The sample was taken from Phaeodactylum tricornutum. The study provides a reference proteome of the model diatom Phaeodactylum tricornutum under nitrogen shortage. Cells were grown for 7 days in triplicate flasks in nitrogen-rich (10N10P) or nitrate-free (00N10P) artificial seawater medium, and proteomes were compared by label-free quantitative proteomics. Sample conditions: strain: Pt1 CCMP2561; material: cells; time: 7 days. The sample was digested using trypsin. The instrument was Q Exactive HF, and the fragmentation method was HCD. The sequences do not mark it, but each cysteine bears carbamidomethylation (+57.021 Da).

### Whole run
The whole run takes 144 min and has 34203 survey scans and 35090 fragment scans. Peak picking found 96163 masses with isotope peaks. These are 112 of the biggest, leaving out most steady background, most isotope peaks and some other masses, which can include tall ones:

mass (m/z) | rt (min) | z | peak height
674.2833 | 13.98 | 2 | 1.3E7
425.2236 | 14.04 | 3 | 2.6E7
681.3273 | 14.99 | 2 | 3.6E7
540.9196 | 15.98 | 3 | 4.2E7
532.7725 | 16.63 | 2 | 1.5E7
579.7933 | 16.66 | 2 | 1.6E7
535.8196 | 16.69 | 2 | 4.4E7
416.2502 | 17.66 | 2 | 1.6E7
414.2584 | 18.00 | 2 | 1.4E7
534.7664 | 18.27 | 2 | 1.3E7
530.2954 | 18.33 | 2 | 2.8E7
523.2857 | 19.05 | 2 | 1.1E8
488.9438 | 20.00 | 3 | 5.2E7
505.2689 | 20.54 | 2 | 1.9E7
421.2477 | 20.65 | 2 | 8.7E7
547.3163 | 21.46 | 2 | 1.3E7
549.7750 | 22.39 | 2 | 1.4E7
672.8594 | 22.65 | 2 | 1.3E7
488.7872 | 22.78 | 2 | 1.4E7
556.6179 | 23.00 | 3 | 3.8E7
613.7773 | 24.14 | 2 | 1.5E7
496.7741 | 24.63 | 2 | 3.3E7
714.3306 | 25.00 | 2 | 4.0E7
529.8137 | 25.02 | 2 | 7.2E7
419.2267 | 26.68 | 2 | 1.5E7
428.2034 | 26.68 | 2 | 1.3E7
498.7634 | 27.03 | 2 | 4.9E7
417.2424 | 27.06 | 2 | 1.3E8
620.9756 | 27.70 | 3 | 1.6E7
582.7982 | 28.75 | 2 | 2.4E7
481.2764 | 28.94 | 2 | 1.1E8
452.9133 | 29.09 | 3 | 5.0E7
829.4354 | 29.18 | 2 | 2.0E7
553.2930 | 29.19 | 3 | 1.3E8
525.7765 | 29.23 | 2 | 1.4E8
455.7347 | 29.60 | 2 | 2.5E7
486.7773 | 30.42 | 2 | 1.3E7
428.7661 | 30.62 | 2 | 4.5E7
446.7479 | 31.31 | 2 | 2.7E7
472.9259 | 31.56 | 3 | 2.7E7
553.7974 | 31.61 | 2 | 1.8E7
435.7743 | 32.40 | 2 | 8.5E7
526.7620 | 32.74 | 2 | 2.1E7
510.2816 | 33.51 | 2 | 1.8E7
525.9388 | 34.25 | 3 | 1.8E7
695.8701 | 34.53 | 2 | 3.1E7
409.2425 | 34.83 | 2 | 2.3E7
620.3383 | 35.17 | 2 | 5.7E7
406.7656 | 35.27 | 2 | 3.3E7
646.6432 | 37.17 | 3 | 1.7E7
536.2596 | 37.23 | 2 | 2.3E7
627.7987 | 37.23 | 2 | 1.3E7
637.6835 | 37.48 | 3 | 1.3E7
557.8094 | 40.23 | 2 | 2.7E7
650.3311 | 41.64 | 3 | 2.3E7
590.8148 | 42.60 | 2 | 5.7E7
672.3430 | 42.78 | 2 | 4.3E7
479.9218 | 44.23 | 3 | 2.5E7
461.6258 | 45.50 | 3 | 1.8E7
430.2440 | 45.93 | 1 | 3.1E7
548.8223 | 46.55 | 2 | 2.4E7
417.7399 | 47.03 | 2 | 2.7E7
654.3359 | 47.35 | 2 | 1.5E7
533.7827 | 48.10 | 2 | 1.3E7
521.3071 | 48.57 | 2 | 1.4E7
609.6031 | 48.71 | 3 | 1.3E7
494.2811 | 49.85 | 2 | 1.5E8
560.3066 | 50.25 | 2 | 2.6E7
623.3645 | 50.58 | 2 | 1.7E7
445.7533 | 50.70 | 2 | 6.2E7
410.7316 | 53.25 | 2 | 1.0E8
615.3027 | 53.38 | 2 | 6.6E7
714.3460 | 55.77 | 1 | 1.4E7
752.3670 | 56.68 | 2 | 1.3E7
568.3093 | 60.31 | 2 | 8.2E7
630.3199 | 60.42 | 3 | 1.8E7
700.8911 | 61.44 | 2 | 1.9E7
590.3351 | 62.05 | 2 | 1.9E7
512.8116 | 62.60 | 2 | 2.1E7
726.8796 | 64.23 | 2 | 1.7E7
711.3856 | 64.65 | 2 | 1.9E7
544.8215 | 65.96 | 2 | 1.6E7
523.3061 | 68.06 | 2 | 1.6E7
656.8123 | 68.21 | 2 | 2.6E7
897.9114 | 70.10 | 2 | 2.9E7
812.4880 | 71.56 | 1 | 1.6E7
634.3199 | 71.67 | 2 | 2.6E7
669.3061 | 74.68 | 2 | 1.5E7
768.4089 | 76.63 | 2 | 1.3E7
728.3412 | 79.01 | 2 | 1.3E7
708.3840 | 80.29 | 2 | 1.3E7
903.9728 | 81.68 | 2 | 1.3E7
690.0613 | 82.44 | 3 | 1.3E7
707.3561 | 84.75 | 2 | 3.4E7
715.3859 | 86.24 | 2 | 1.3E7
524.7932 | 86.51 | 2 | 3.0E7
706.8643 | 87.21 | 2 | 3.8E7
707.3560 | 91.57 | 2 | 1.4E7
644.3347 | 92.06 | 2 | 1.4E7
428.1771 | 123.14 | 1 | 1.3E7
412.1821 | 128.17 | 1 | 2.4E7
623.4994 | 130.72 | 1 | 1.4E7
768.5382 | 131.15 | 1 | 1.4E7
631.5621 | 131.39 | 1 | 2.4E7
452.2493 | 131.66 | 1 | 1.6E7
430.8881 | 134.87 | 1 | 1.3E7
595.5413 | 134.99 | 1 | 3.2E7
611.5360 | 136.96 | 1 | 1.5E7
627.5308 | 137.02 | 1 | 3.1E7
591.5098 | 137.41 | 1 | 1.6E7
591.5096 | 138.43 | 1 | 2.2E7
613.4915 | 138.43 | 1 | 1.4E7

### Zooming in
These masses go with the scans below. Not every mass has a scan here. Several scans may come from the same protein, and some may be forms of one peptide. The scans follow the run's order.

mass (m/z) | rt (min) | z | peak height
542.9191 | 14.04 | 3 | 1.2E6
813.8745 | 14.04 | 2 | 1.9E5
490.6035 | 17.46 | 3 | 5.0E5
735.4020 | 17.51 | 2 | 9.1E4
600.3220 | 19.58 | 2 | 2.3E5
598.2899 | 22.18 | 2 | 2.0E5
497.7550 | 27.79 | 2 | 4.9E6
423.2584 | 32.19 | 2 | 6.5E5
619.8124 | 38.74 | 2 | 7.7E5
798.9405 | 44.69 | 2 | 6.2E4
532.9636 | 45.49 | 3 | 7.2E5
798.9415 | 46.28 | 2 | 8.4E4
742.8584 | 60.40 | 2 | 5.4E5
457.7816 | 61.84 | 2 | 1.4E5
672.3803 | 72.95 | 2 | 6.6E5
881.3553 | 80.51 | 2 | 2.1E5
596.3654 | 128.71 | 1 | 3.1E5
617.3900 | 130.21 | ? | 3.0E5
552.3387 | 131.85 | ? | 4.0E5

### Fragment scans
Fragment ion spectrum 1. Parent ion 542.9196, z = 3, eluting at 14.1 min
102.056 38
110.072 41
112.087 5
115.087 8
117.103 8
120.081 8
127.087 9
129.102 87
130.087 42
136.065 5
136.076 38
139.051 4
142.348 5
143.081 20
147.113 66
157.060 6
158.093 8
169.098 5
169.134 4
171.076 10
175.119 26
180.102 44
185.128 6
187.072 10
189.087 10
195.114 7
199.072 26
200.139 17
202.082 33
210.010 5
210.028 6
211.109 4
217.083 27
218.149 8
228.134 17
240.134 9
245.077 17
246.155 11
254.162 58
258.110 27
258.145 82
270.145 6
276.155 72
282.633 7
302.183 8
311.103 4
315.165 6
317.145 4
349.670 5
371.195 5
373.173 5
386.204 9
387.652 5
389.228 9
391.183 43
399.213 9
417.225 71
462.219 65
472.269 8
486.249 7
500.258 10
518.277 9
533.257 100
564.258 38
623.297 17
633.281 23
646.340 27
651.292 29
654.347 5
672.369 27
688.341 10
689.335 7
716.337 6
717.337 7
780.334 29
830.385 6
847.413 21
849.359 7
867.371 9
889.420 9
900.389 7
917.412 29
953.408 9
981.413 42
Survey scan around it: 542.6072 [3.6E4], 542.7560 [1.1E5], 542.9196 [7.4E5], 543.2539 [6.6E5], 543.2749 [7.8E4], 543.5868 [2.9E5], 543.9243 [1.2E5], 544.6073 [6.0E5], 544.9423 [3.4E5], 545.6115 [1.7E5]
Fragment assignments:
147.113: y1 +K
276.155: y2 +E
391.183: y3 +D
462.219: y4 +A
533.257: y5 +A
646.340: y6 +I
847.413: y8 +SN
254.162: b2 +RP
417.225: b3 +Y
564.258: b4 +M[Oxidation]
282.633: b4^2+
651.292: b5 +S
780.334: b6 +E
867.371: b7 +S
981.413: b8 +N
129.102: y1-H2O
130.087: y1-NH3
258.145: y2-H2O
373.173: y3-H2O
315.165: y6-NH3^2+
830.385: y8-NH3
399.213: b3-H2O
500.258: b4-CH4SO
633.281: b5-H2O
317.145: b5-H2O^2+
716.337: b6-CH4SO
849.359: b7-H2O
917.412: b8-CH4SO
389.228: a3
623.297: a5
953.408: a8
115.087: internal-AA-CO
143.081: internal-AA
185.128: internal-IA
187.072: internal-AD
189.087: internal-SE-CO
199.072: internal-SE-H2O
200.139: internal-NI-CO
202.082: internal-SN
217.083: internal-SE
228.134: internal-NI
245.077: internal-DE
258.110: internal-AAD
371.195: internal-IAAD
386.204: internal-SNIA
102.056: E immonium
112.087: R-NH3 immonium
136.076: Y immonium
Plausible peptides:
- RPYM[Oxidation]SESNIAADEK (0.99)
Source protein: Uncharacterized protein (PHATRDRAFT_48198, B7G6B4)

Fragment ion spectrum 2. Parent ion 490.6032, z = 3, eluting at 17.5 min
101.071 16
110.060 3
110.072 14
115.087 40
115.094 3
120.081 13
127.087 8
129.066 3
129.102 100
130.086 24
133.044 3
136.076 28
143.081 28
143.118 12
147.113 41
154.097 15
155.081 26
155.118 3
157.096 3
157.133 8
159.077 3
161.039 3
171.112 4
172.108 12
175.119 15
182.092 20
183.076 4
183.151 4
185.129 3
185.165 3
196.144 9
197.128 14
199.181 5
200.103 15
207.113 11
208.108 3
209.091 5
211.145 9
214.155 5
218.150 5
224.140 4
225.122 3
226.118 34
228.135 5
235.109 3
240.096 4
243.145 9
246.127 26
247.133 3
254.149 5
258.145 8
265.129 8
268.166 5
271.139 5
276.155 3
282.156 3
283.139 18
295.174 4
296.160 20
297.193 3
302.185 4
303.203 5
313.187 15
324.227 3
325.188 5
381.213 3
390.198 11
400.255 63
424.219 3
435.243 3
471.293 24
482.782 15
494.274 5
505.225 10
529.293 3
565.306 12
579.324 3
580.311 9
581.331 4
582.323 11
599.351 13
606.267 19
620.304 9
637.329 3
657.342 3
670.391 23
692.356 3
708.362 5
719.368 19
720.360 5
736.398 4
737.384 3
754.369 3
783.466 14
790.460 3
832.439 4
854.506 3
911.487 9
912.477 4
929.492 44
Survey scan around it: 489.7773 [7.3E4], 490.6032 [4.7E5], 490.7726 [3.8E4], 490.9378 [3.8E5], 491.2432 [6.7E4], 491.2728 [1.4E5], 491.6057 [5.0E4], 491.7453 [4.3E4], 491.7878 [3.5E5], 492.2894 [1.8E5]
Fragment assignments:
147.113: y1 +K
276.155: y2 +E
390.198: y3 +N
505.225: y4 +D
606.267: y5 +T
832.439: y7 +LL
929.492: y8 +P
529.293: y9^2+ +K
143.081: b2 +AA
129.102: y1-H2O
130.086: y1-NH3
258.145: y2-H2O
911.487: y8-H2O
224.140: b3-H2O
115.087: a2
214.155: a3
228.135: internal-AVG
271.139: internal-VGN
324.227: internal-PLL
Plausible peptides:
- AAVGNKPLLTDNEK (0.99)
Source protein: NAD-dependent epimerase/dehydratase domain-containing protein (PTTT1_LOCUS9446, A0A8J9SQL3)

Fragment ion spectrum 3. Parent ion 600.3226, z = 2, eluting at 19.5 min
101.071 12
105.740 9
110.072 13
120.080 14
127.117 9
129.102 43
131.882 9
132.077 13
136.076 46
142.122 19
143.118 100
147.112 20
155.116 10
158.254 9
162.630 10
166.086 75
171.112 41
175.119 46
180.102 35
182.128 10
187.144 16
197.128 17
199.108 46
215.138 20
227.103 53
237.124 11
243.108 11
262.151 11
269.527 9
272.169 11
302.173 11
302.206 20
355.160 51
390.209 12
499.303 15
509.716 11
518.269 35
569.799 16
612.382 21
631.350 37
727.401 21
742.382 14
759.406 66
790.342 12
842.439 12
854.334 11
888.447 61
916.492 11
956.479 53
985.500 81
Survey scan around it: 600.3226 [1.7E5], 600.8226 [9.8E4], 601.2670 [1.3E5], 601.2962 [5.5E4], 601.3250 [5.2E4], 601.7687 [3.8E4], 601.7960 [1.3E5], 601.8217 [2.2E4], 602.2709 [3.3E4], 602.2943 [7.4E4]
Fragment assignments:
175.119: y1 +R
262.151: y2 +S
390.209: y3 +Q
518.269: y4 +Q
631.350: y5 +I
759.406: y6 +Q
888.447: y7 +E
985.500: y8 +P
215.138: b2 +LT
742.382: y6-NH3
197.128: b2-H2O
187.144: a2
355.160: internal-PEQ
101.071: Q immonium
Plausible peptides:
- LTPEQIQQSR (0.99)
Source protein: Uncharacterized protein (PHATRDRAFT_bd1686, B7S450)

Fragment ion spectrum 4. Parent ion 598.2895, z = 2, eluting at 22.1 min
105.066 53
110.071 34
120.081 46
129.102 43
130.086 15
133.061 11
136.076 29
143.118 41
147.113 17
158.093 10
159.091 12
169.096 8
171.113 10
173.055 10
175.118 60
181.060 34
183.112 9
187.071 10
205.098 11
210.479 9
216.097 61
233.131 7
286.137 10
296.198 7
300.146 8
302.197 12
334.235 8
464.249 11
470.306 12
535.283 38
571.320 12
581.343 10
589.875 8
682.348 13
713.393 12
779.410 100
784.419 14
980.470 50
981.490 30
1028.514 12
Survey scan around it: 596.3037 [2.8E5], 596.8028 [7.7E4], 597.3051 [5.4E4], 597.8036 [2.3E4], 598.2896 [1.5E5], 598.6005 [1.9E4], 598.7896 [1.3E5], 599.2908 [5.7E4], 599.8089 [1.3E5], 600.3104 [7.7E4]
Fragment assignments:
175.118: y1 +R
464.249: y4 +STT
535.283: y5 +A
682.348: y6 +F
779.410: y7 +P
980.470: y9 +SN
216.097: b2 +SQ
158.093: y1-NH3
120.081: F immonium
Plausible peptides:
- SQSNPFASTTR (0.99)
Source protein: HSF-type DNA-binding domain-containing protein (PHATRDRAFT_44684, B7FUX4)

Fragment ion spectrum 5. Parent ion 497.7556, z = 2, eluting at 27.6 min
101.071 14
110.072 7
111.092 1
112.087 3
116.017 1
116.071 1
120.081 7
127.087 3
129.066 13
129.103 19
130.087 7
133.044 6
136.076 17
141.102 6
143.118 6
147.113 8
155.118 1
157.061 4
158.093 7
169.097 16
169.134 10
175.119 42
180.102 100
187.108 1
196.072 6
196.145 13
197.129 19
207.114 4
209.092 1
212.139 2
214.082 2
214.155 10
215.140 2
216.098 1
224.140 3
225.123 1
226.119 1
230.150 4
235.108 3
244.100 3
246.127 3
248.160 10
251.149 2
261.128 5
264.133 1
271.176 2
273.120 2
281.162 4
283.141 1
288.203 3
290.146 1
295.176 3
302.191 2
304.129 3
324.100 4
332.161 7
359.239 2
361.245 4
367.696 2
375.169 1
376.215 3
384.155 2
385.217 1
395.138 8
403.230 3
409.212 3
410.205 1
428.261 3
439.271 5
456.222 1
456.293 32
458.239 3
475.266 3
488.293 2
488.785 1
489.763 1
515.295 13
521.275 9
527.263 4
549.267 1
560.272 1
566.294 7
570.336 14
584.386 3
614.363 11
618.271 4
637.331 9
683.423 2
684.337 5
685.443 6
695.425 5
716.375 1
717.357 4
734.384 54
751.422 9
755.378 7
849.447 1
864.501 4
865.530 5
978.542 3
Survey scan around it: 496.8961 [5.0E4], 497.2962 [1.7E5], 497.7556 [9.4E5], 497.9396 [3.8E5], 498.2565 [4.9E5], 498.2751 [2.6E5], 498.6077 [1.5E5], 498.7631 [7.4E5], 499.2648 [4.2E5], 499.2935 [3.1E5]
Fragment assignments:
175.119: y1 +R
290.146: y2 +D
403.230: y3 +L
566.294: y4 +Y
637.331: y5 +A
734.384: y6 +P
367.696: y6^2+
261.128: b2 +LM[Oxidation]
158.093: y1-NH3
273.120: y2-NH3
385.217: y3-H2O
549.267: y4-NH3
716.375: y6-H2O
717.357: y6-NH3
197.129: b2-CH4SO
332.161: internal-PAY
560.272: internal-PAYLD
112.087: R-NH3 immonium
136.076: Y immonium
Plausible peptides:
- LM[Oxidation]PAYLDR (0.99)
Source protein: assimilatory sulfite reductase (ferredoxin) (PHATRDRAFT_24374, B7FRM6)

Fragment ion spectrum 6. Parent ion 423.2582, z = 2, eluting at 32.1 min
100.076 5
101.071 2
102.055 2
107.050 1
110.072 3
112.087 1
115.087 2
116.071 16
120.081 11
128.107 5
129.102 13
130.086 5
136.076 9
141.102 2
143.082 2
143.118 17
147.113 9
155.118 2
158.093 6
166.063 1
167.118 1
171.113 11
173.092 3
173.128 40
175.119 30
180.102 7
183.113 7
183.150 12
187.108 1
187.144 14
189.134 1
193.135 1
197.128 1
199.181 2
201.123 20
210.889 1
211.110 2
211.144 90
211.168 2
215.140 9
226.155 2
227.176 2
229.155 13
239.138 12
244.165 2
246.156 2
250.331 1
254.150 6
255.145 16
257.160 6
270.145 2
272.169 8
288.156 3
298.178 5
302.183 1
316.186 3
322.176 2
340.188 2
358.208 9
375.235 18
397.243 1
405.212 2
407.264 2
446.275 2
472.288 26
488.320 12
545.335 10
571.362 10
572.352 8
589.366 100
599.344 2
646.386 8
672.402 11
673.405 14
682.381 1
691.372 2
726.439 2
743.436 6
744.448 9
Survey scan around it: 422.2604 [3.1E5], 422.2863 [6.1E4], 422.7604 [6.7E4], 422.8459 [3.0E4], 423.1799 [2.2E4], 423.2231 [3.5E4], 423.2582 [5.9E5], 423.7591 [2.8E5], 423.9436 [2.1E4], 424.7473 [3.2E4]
Fragment assignments:
147.113: y1 +K
201.123: b2 +TV
288.156: b3 +S
257.160: b5^2+ +KP
129.102: y1-H2O
130.086: y1-NH3
316.186: y3-NH3
183.113: b2-H2O
270.145: b3-H2O
298.178: b6-NH3^2+
682.381: b7-NH3
173.128: a2
Plausible peptides:
- TVSKPVSK (0.55)
- something else (0.45)
Source protein: Myosin 29 (C6JVY2), if the peptide is right

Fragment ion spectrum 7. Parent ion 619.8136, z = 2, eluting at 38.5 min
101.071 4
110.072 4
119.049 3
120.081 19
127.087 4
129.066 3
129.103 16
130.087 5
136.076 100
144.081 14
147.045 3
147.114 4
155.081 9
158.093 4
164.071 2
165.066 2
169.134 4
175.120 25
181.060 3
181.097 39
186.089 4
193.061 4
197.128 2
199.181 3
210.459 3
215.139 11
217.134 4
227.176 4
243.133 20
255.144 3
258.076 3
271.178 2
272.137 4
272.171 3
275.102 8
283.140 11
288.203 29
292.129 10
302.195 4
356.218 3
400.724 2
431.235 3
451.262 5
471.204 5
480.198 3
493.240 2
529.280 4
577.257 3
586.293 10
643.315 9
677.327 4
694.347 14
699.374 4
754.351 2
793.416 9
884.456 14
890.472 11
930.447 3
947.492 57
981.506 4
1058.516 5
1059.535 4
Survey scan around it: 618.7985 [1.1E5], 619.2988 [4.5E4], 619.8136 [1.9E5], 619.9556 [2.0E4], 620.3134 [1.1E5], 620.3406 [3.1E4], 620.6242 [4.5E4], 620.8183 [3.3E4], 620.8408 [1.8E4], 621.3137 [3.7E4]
Fragment assignments:
175.120: y1 +R
288.203: y2 +I
451.262: y3 +Y
694.347: y5 +NE
793.416: y6 +V
890.472: y7 +P
947.492: y8 +G
292.129: b2 +YQ
158.093: y1-NH3
271.178: y2-NH3
677.327: y5-NH3
1058.516: y9-NH3
529.280: y9-H2O^2+
275.102: b2-NH3
127.087: internal-GP-CO
155.081: internal-GP
169.134: internal-PV-CO
186.089: internal-QG
197.128: internal-PV
283.140: internal-QGP
101.071: Q immonium
136.076: Y immonium
Plausible peptides:
- YQGPVNEYIR (0.99)
Source protein: Uncharacterized protein (PHATRDRAFT_48198, B7G6B4)

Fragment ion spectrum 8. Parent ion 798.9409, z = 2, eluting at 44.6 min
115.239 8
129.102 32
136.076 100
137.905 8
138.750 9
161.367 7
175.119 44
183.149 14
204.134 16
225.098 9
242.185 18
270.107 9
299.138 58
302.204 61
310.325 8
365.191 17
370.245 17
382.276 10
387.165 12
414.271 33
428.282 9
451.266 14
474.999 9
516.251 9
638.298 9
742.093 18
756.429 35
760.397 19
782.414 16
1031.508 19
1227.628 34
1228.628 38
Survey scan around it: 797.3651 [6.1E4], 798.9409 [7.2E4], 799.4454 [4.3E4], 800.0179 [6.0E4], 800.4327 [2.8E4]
Fragment assignments:
175.119: y1 +R
451.266: y3 +LY
760.397: y6 +PPD
1227.628: y11
242.185: b2 +LK
370.245: b3 +Q
136.076: Y immonium
1228.628: y11 M+1
Plausible peptides:
- LKQPAGELPPDLYR (0.90)
Source protein: assimilatory sulfite reductase (ferredoxin) (PHATRDRAFT_24374, B7FRM6)

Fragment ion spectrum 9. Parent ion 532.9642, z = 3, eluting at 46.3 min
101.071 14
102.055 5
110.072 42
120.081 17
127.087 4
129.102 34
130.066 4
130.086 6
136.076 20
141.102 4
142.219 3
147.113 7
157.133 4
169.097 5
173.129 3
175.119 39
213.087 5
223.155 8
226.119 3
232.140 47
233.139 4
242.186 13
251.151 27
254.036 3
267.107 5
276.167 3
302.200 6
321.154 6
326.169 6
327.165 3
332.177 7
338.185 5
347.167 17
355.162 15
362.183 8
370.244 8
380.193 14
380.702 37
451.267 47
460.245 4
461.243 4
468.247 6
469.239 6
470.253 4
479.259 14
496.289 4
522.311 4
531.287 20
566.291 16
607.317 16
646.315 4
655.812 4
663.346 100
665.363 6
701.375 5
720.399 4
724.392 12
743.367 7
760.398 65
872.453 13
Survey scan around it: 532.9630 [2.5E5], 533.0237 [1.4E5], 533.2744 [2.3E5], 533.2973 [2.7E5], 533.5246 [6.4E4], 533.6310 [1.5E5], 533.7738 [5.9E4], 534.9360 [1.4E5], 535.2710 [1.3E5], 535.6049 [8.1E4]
The same neutral mass as scan 8, in a different charge state, but 2 min later. Recurring here: scan 8's b2, b3, y1, y3 and y6.
Fragment assignments:
175.119: y1 +R
338.185: y2 +Y
451.267: y3 +L
566.291: y4 +D
663.346: y5 +P
332.177: y5^2+
760.398: y6 +P
380.702: y6^2+
242.186: b2 +LK
370.244: b3 +Q
724.392: b7
321.154: y2-NH3
646.315: y5-NH3
743.367: y6-NH3
141.102: internal-PA-CO
169.097: internal-PA
213.087: internal-PD
226.119: internal-QP
326.169: internal-PDL
355.162: internal-PAGE
468.247: internal-PAGEL
101.071: Q immonium
102.055: E immonium
136.076: Y immonium
Plausible peptides:
- LKQPAGELPPDLYR (0.99)
Source protein: assimilatory sulfite reductase (ferredoxin) (PHATRDRAFT_24374, B7FRM6)

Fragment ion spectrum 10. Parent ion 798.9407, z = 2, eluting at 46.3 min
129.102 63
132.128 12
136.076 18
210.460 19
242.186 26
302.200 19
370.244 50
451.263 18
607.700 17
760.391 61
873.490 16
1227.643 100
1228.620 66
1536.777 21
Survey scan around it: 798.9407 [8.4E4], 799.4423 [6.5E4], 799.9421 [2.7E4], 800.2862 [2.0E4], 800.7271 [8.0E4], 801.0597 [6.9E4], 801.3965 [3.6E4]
Same precursor as scan 8, but 2 min later. Shared peaks include scan 8's b2, b3, y3, y6 and y11.
Fragment assignments:
451.263: y3 +LYR
760.391: y6 +PPD
873.490: y7 +L
1227.643: y11
242.186: b2 +LK
370.244: b3 +Q
136.076: Y immonium
Plausible peptides:
- LKQPAGELPPDLYR (0.90)
Source protein: assimilatory sulfite reductase (ferredoxin) (PHATRDRAFT_24374, B7FRM6)

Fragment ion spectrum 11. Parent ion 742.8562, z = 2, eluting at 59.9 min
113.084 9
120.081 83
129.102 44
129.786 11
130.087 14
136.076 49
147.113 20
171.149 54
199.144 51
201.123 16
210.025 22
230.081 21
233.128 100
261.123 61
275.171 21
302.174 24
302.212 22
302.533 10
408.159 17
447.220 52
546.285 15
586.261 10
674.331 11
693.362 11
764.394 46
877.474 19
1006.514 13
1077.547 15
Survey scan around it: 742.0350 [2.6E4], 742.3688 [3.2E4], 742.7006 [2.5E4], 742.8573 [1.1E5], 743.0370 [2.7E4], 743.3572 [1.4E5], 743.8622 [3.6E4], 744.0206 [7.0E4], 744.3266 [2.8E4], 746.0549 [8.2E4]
Fragment assignments:
147.113: y1 +K
275.171: y3 +GA
447.220: y5 +GD
546.285: y6 +V
693.362: y7 +F
764.394: y8 +A
877.474: y9 +L
1006.514: y10 +E
1077.547: y11 +A
261.123: b2 +PY
408.159: b3 +M[Oxidation]
129.102: y1-H2O
130.087: y1-NH3
201.123: y2-NH3
233.128: a2
120.081: F immonium
136.076: Y immonium
Plausible peptides:
- PYM[Oxidation]AELAFVGDGAK (0.99)
Source protein: assimilatory sulfite reductase (ferredoxin) (PHATRDRAFT_24374, B7FRM6)

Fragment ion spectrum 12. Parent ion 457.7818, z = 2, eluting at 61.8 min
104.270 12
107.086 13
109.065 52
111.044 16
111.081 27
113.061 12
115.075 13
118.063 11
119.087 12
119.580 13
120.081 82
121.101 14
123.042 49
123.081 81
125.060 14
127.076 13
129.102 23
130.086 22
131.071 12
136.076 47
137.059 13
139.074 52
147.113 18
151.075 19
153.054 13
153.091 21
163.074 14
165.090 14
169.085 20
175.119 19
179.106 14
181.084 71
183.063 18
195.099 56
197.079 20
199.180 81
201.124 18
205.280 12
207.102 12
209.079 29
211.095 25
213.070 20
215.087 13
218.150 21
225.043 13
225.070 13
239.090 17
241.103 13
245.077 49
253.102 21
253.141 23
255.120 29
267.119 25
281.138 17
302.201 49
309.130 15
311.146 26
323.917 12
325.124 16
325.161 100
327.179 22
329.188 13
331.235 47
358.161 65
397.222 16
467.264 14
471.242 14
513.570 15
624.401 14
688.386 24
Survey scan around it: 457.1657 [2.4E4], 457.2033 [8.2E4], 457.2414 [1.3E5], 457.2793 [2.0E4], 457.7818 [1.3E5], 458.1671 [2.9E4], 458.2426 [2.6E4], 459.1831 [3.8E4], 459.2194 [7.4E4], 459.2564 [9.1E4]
Fragment assignments:
147.113: y1 +K
218.150: y2 +A
331.235: y3 +L
688.386: y6 +DEL
471.242: b4
129.102: y1-H2O
130.086: y1-NH3
201.124: y2-NH3
199.180: a2
Plausible peptides:
- LLDELLAK (0.90)
Source protein: NAD-dependent epimerase/dehydratase domain-containing protein (PTTT1_LOCUS9446, A0A8J9SQL3)

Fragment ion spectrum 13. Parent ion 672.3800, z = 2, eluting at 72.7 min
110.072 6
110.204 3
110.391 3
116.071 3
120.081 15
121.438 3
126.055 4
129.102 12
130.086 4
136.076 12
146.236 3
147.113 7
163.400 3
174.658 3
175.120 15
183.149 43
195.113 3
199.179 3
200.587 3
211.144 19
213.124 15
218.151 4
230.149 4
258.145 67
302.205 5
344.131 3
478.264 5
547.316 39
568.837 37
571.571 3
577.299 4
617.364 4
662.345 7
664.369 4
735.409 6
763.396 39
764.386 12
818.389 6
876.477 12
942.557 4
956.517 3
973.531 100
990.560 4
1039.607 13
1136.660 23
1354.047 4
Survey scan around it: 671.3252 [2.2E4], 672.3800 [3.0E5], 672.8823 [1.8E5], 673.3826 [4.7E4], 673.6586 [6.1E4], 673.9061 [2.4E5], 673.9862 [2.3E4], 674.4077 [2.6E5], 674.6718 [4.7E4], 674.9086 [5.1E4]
Fragment assignments:
175.120: y1 +R
547.316: y5
662.345: y6 +D
763.396: y7 +T
876.477: y8 +L
973.531: y9 +P
258.145: b3 +SGL
956.517: y9-NH3
478.264: y9-H2O^2+
230.149: a3
183.149: internal-LP-CO
211.144: internal-LP
Plausible peptides:
- SGLLPLTDGTTLR (0.99)
Source protein: Uncharacterized protein (PHATRDRAFT_bd1686, B7S450)

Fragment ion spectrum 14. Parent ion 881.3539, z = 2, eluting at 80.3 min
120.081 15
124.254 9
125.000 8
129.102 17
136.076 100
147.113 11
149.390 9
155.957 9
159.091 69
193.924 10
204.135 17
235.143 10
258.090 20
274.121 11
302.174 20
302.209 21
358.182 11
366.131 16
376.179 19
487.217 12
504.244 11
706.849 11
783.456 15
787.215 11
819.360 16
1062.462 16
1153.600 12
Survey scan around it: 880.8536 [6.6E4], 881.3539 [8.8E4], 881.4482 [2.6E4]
Fragment assignments:
147.113: y1 +K
204.135: y2 +G
376.179: y4 +GD
504.244: y5 +Q
819.360: y7 +WE
1062.462: y9 +GW
366.131: b3 +YSD
129.102: y1-H2O
487.217: y5-NH3
136.076: Y immonium
159.091: W immonium
Plausible peptides:
- YSDWM[Oxidation]GWWEQGDGK with an M+1 precursor (0.99)
Source protein: assimilatory sulfite reductase (ferredoxin) (PHATRDRAFT_24374, B7FRM6)

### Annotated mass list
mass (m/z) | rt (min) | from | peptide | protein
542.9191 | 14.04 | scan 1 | RPYM[Oxidation]SESNIAADEK | Uncharacterized protein (B7G6B4)
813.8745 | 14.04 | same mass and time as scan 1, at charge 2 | RPYM[Oxidation]SESNIAADEK | Uncharacterized protein (B7G6B4)
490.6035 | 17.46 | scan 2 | AAVGNKPLLTDNEK | NAD-dependent epimerase/dehydratase domain-containing protein (A0A8J9SQL3)
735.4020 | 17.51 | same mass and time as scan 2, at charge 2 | AAVGNKPLLTDNEK | NAD-dependent epimerase/dehydratase domain-containing protein (A0A8J9SQL3)
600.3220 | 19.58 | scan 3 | LTPEQIQQSR | Uncharacterized protein (B7S450)
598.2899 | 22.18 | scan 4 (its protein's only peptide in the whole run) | SQSNPFASTTR | HSF-type DNA-binding domain-containing protein (B7FUX4) (rests on one peptide)
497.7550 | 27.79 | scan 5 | LM[Oxidation]PAYLDR | assimilatory sulfite reductase (ferredoxin) (B7FRM6)
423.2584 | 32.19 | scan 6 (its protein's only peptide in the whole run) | TVSKPVSK (uncertain) | Myosin 29 (C6JVY2), if the peptide is right (rests on one peptide)
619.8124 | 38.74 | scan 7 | YQGPVNEYIR | Uncharacterized protein (B7G6B4)
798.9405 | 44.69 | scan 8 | LKQPAGELPPDLYR | assimilatory sulfite reductase (ferredoxin) (B7FRM6)
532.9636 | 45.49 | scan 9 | LKQPAGELPPDLYR | assimilatory sulfite reductase (ferredoxin) (B7FRM6)
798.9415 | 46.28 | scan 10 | LKQPAGELPPDLYR | assimilatory sulfite reductase (ferredoxin) (B7FRM6)
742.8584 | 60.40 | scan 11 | PYM[Oxidation]AELAFVGDGAK | assimilatory sulfite reductase (ferredoxin) (B7FRM6)
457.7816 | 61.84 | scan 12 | LLDELLAK | NAD-dependent epimerase/dehydratase domain-containing protein (A0A8J9SQL3)
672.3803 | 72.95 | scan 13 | SGLLPLTDGTTLR | Uncharacterized protein (B7S450)
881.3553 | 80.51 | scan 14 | YSDWM[Oxidation]GWWEQGDGK with an M+1 precursor | assimilatory sulfite reductase (ferredoxin) (B7FRM6)
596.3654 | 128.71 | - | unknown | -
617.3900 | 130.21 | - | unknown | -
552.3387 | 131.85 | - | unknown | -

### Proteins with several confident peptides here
- Scans 1 and 7: 2 peptides of Uncharacterized protein (PHATRDRAFT_48198, B7G6B4). These scans cover residues 23-32 and 620-633 of its 681 residues.
- Scans 2 and 12: 2 peptides of NAD-dependent epimerase/dehydratase domain-containing protein (PTTT1_LOCUS9446, A0A8J9SQL3). These scans cover residues 20-27 and 63-76 of its 96 residues.
- Scans 3 and 13: 2 peptides of Uncharacterized protein (PHATRDRAFT_bd1686, B7S450). These scans cover residues 77-89 and 128-137 of its 633 residues.
- Scans 5, 8, 9, 10, 11 and 14: 4 peptides of assimilatory sulfite reductase (ferredoxin) (PHATRDRAFT_24374, B7FRM6). These scans cover residues 112-125, 398-411, 508-515 and 544-557 of its 633 residues.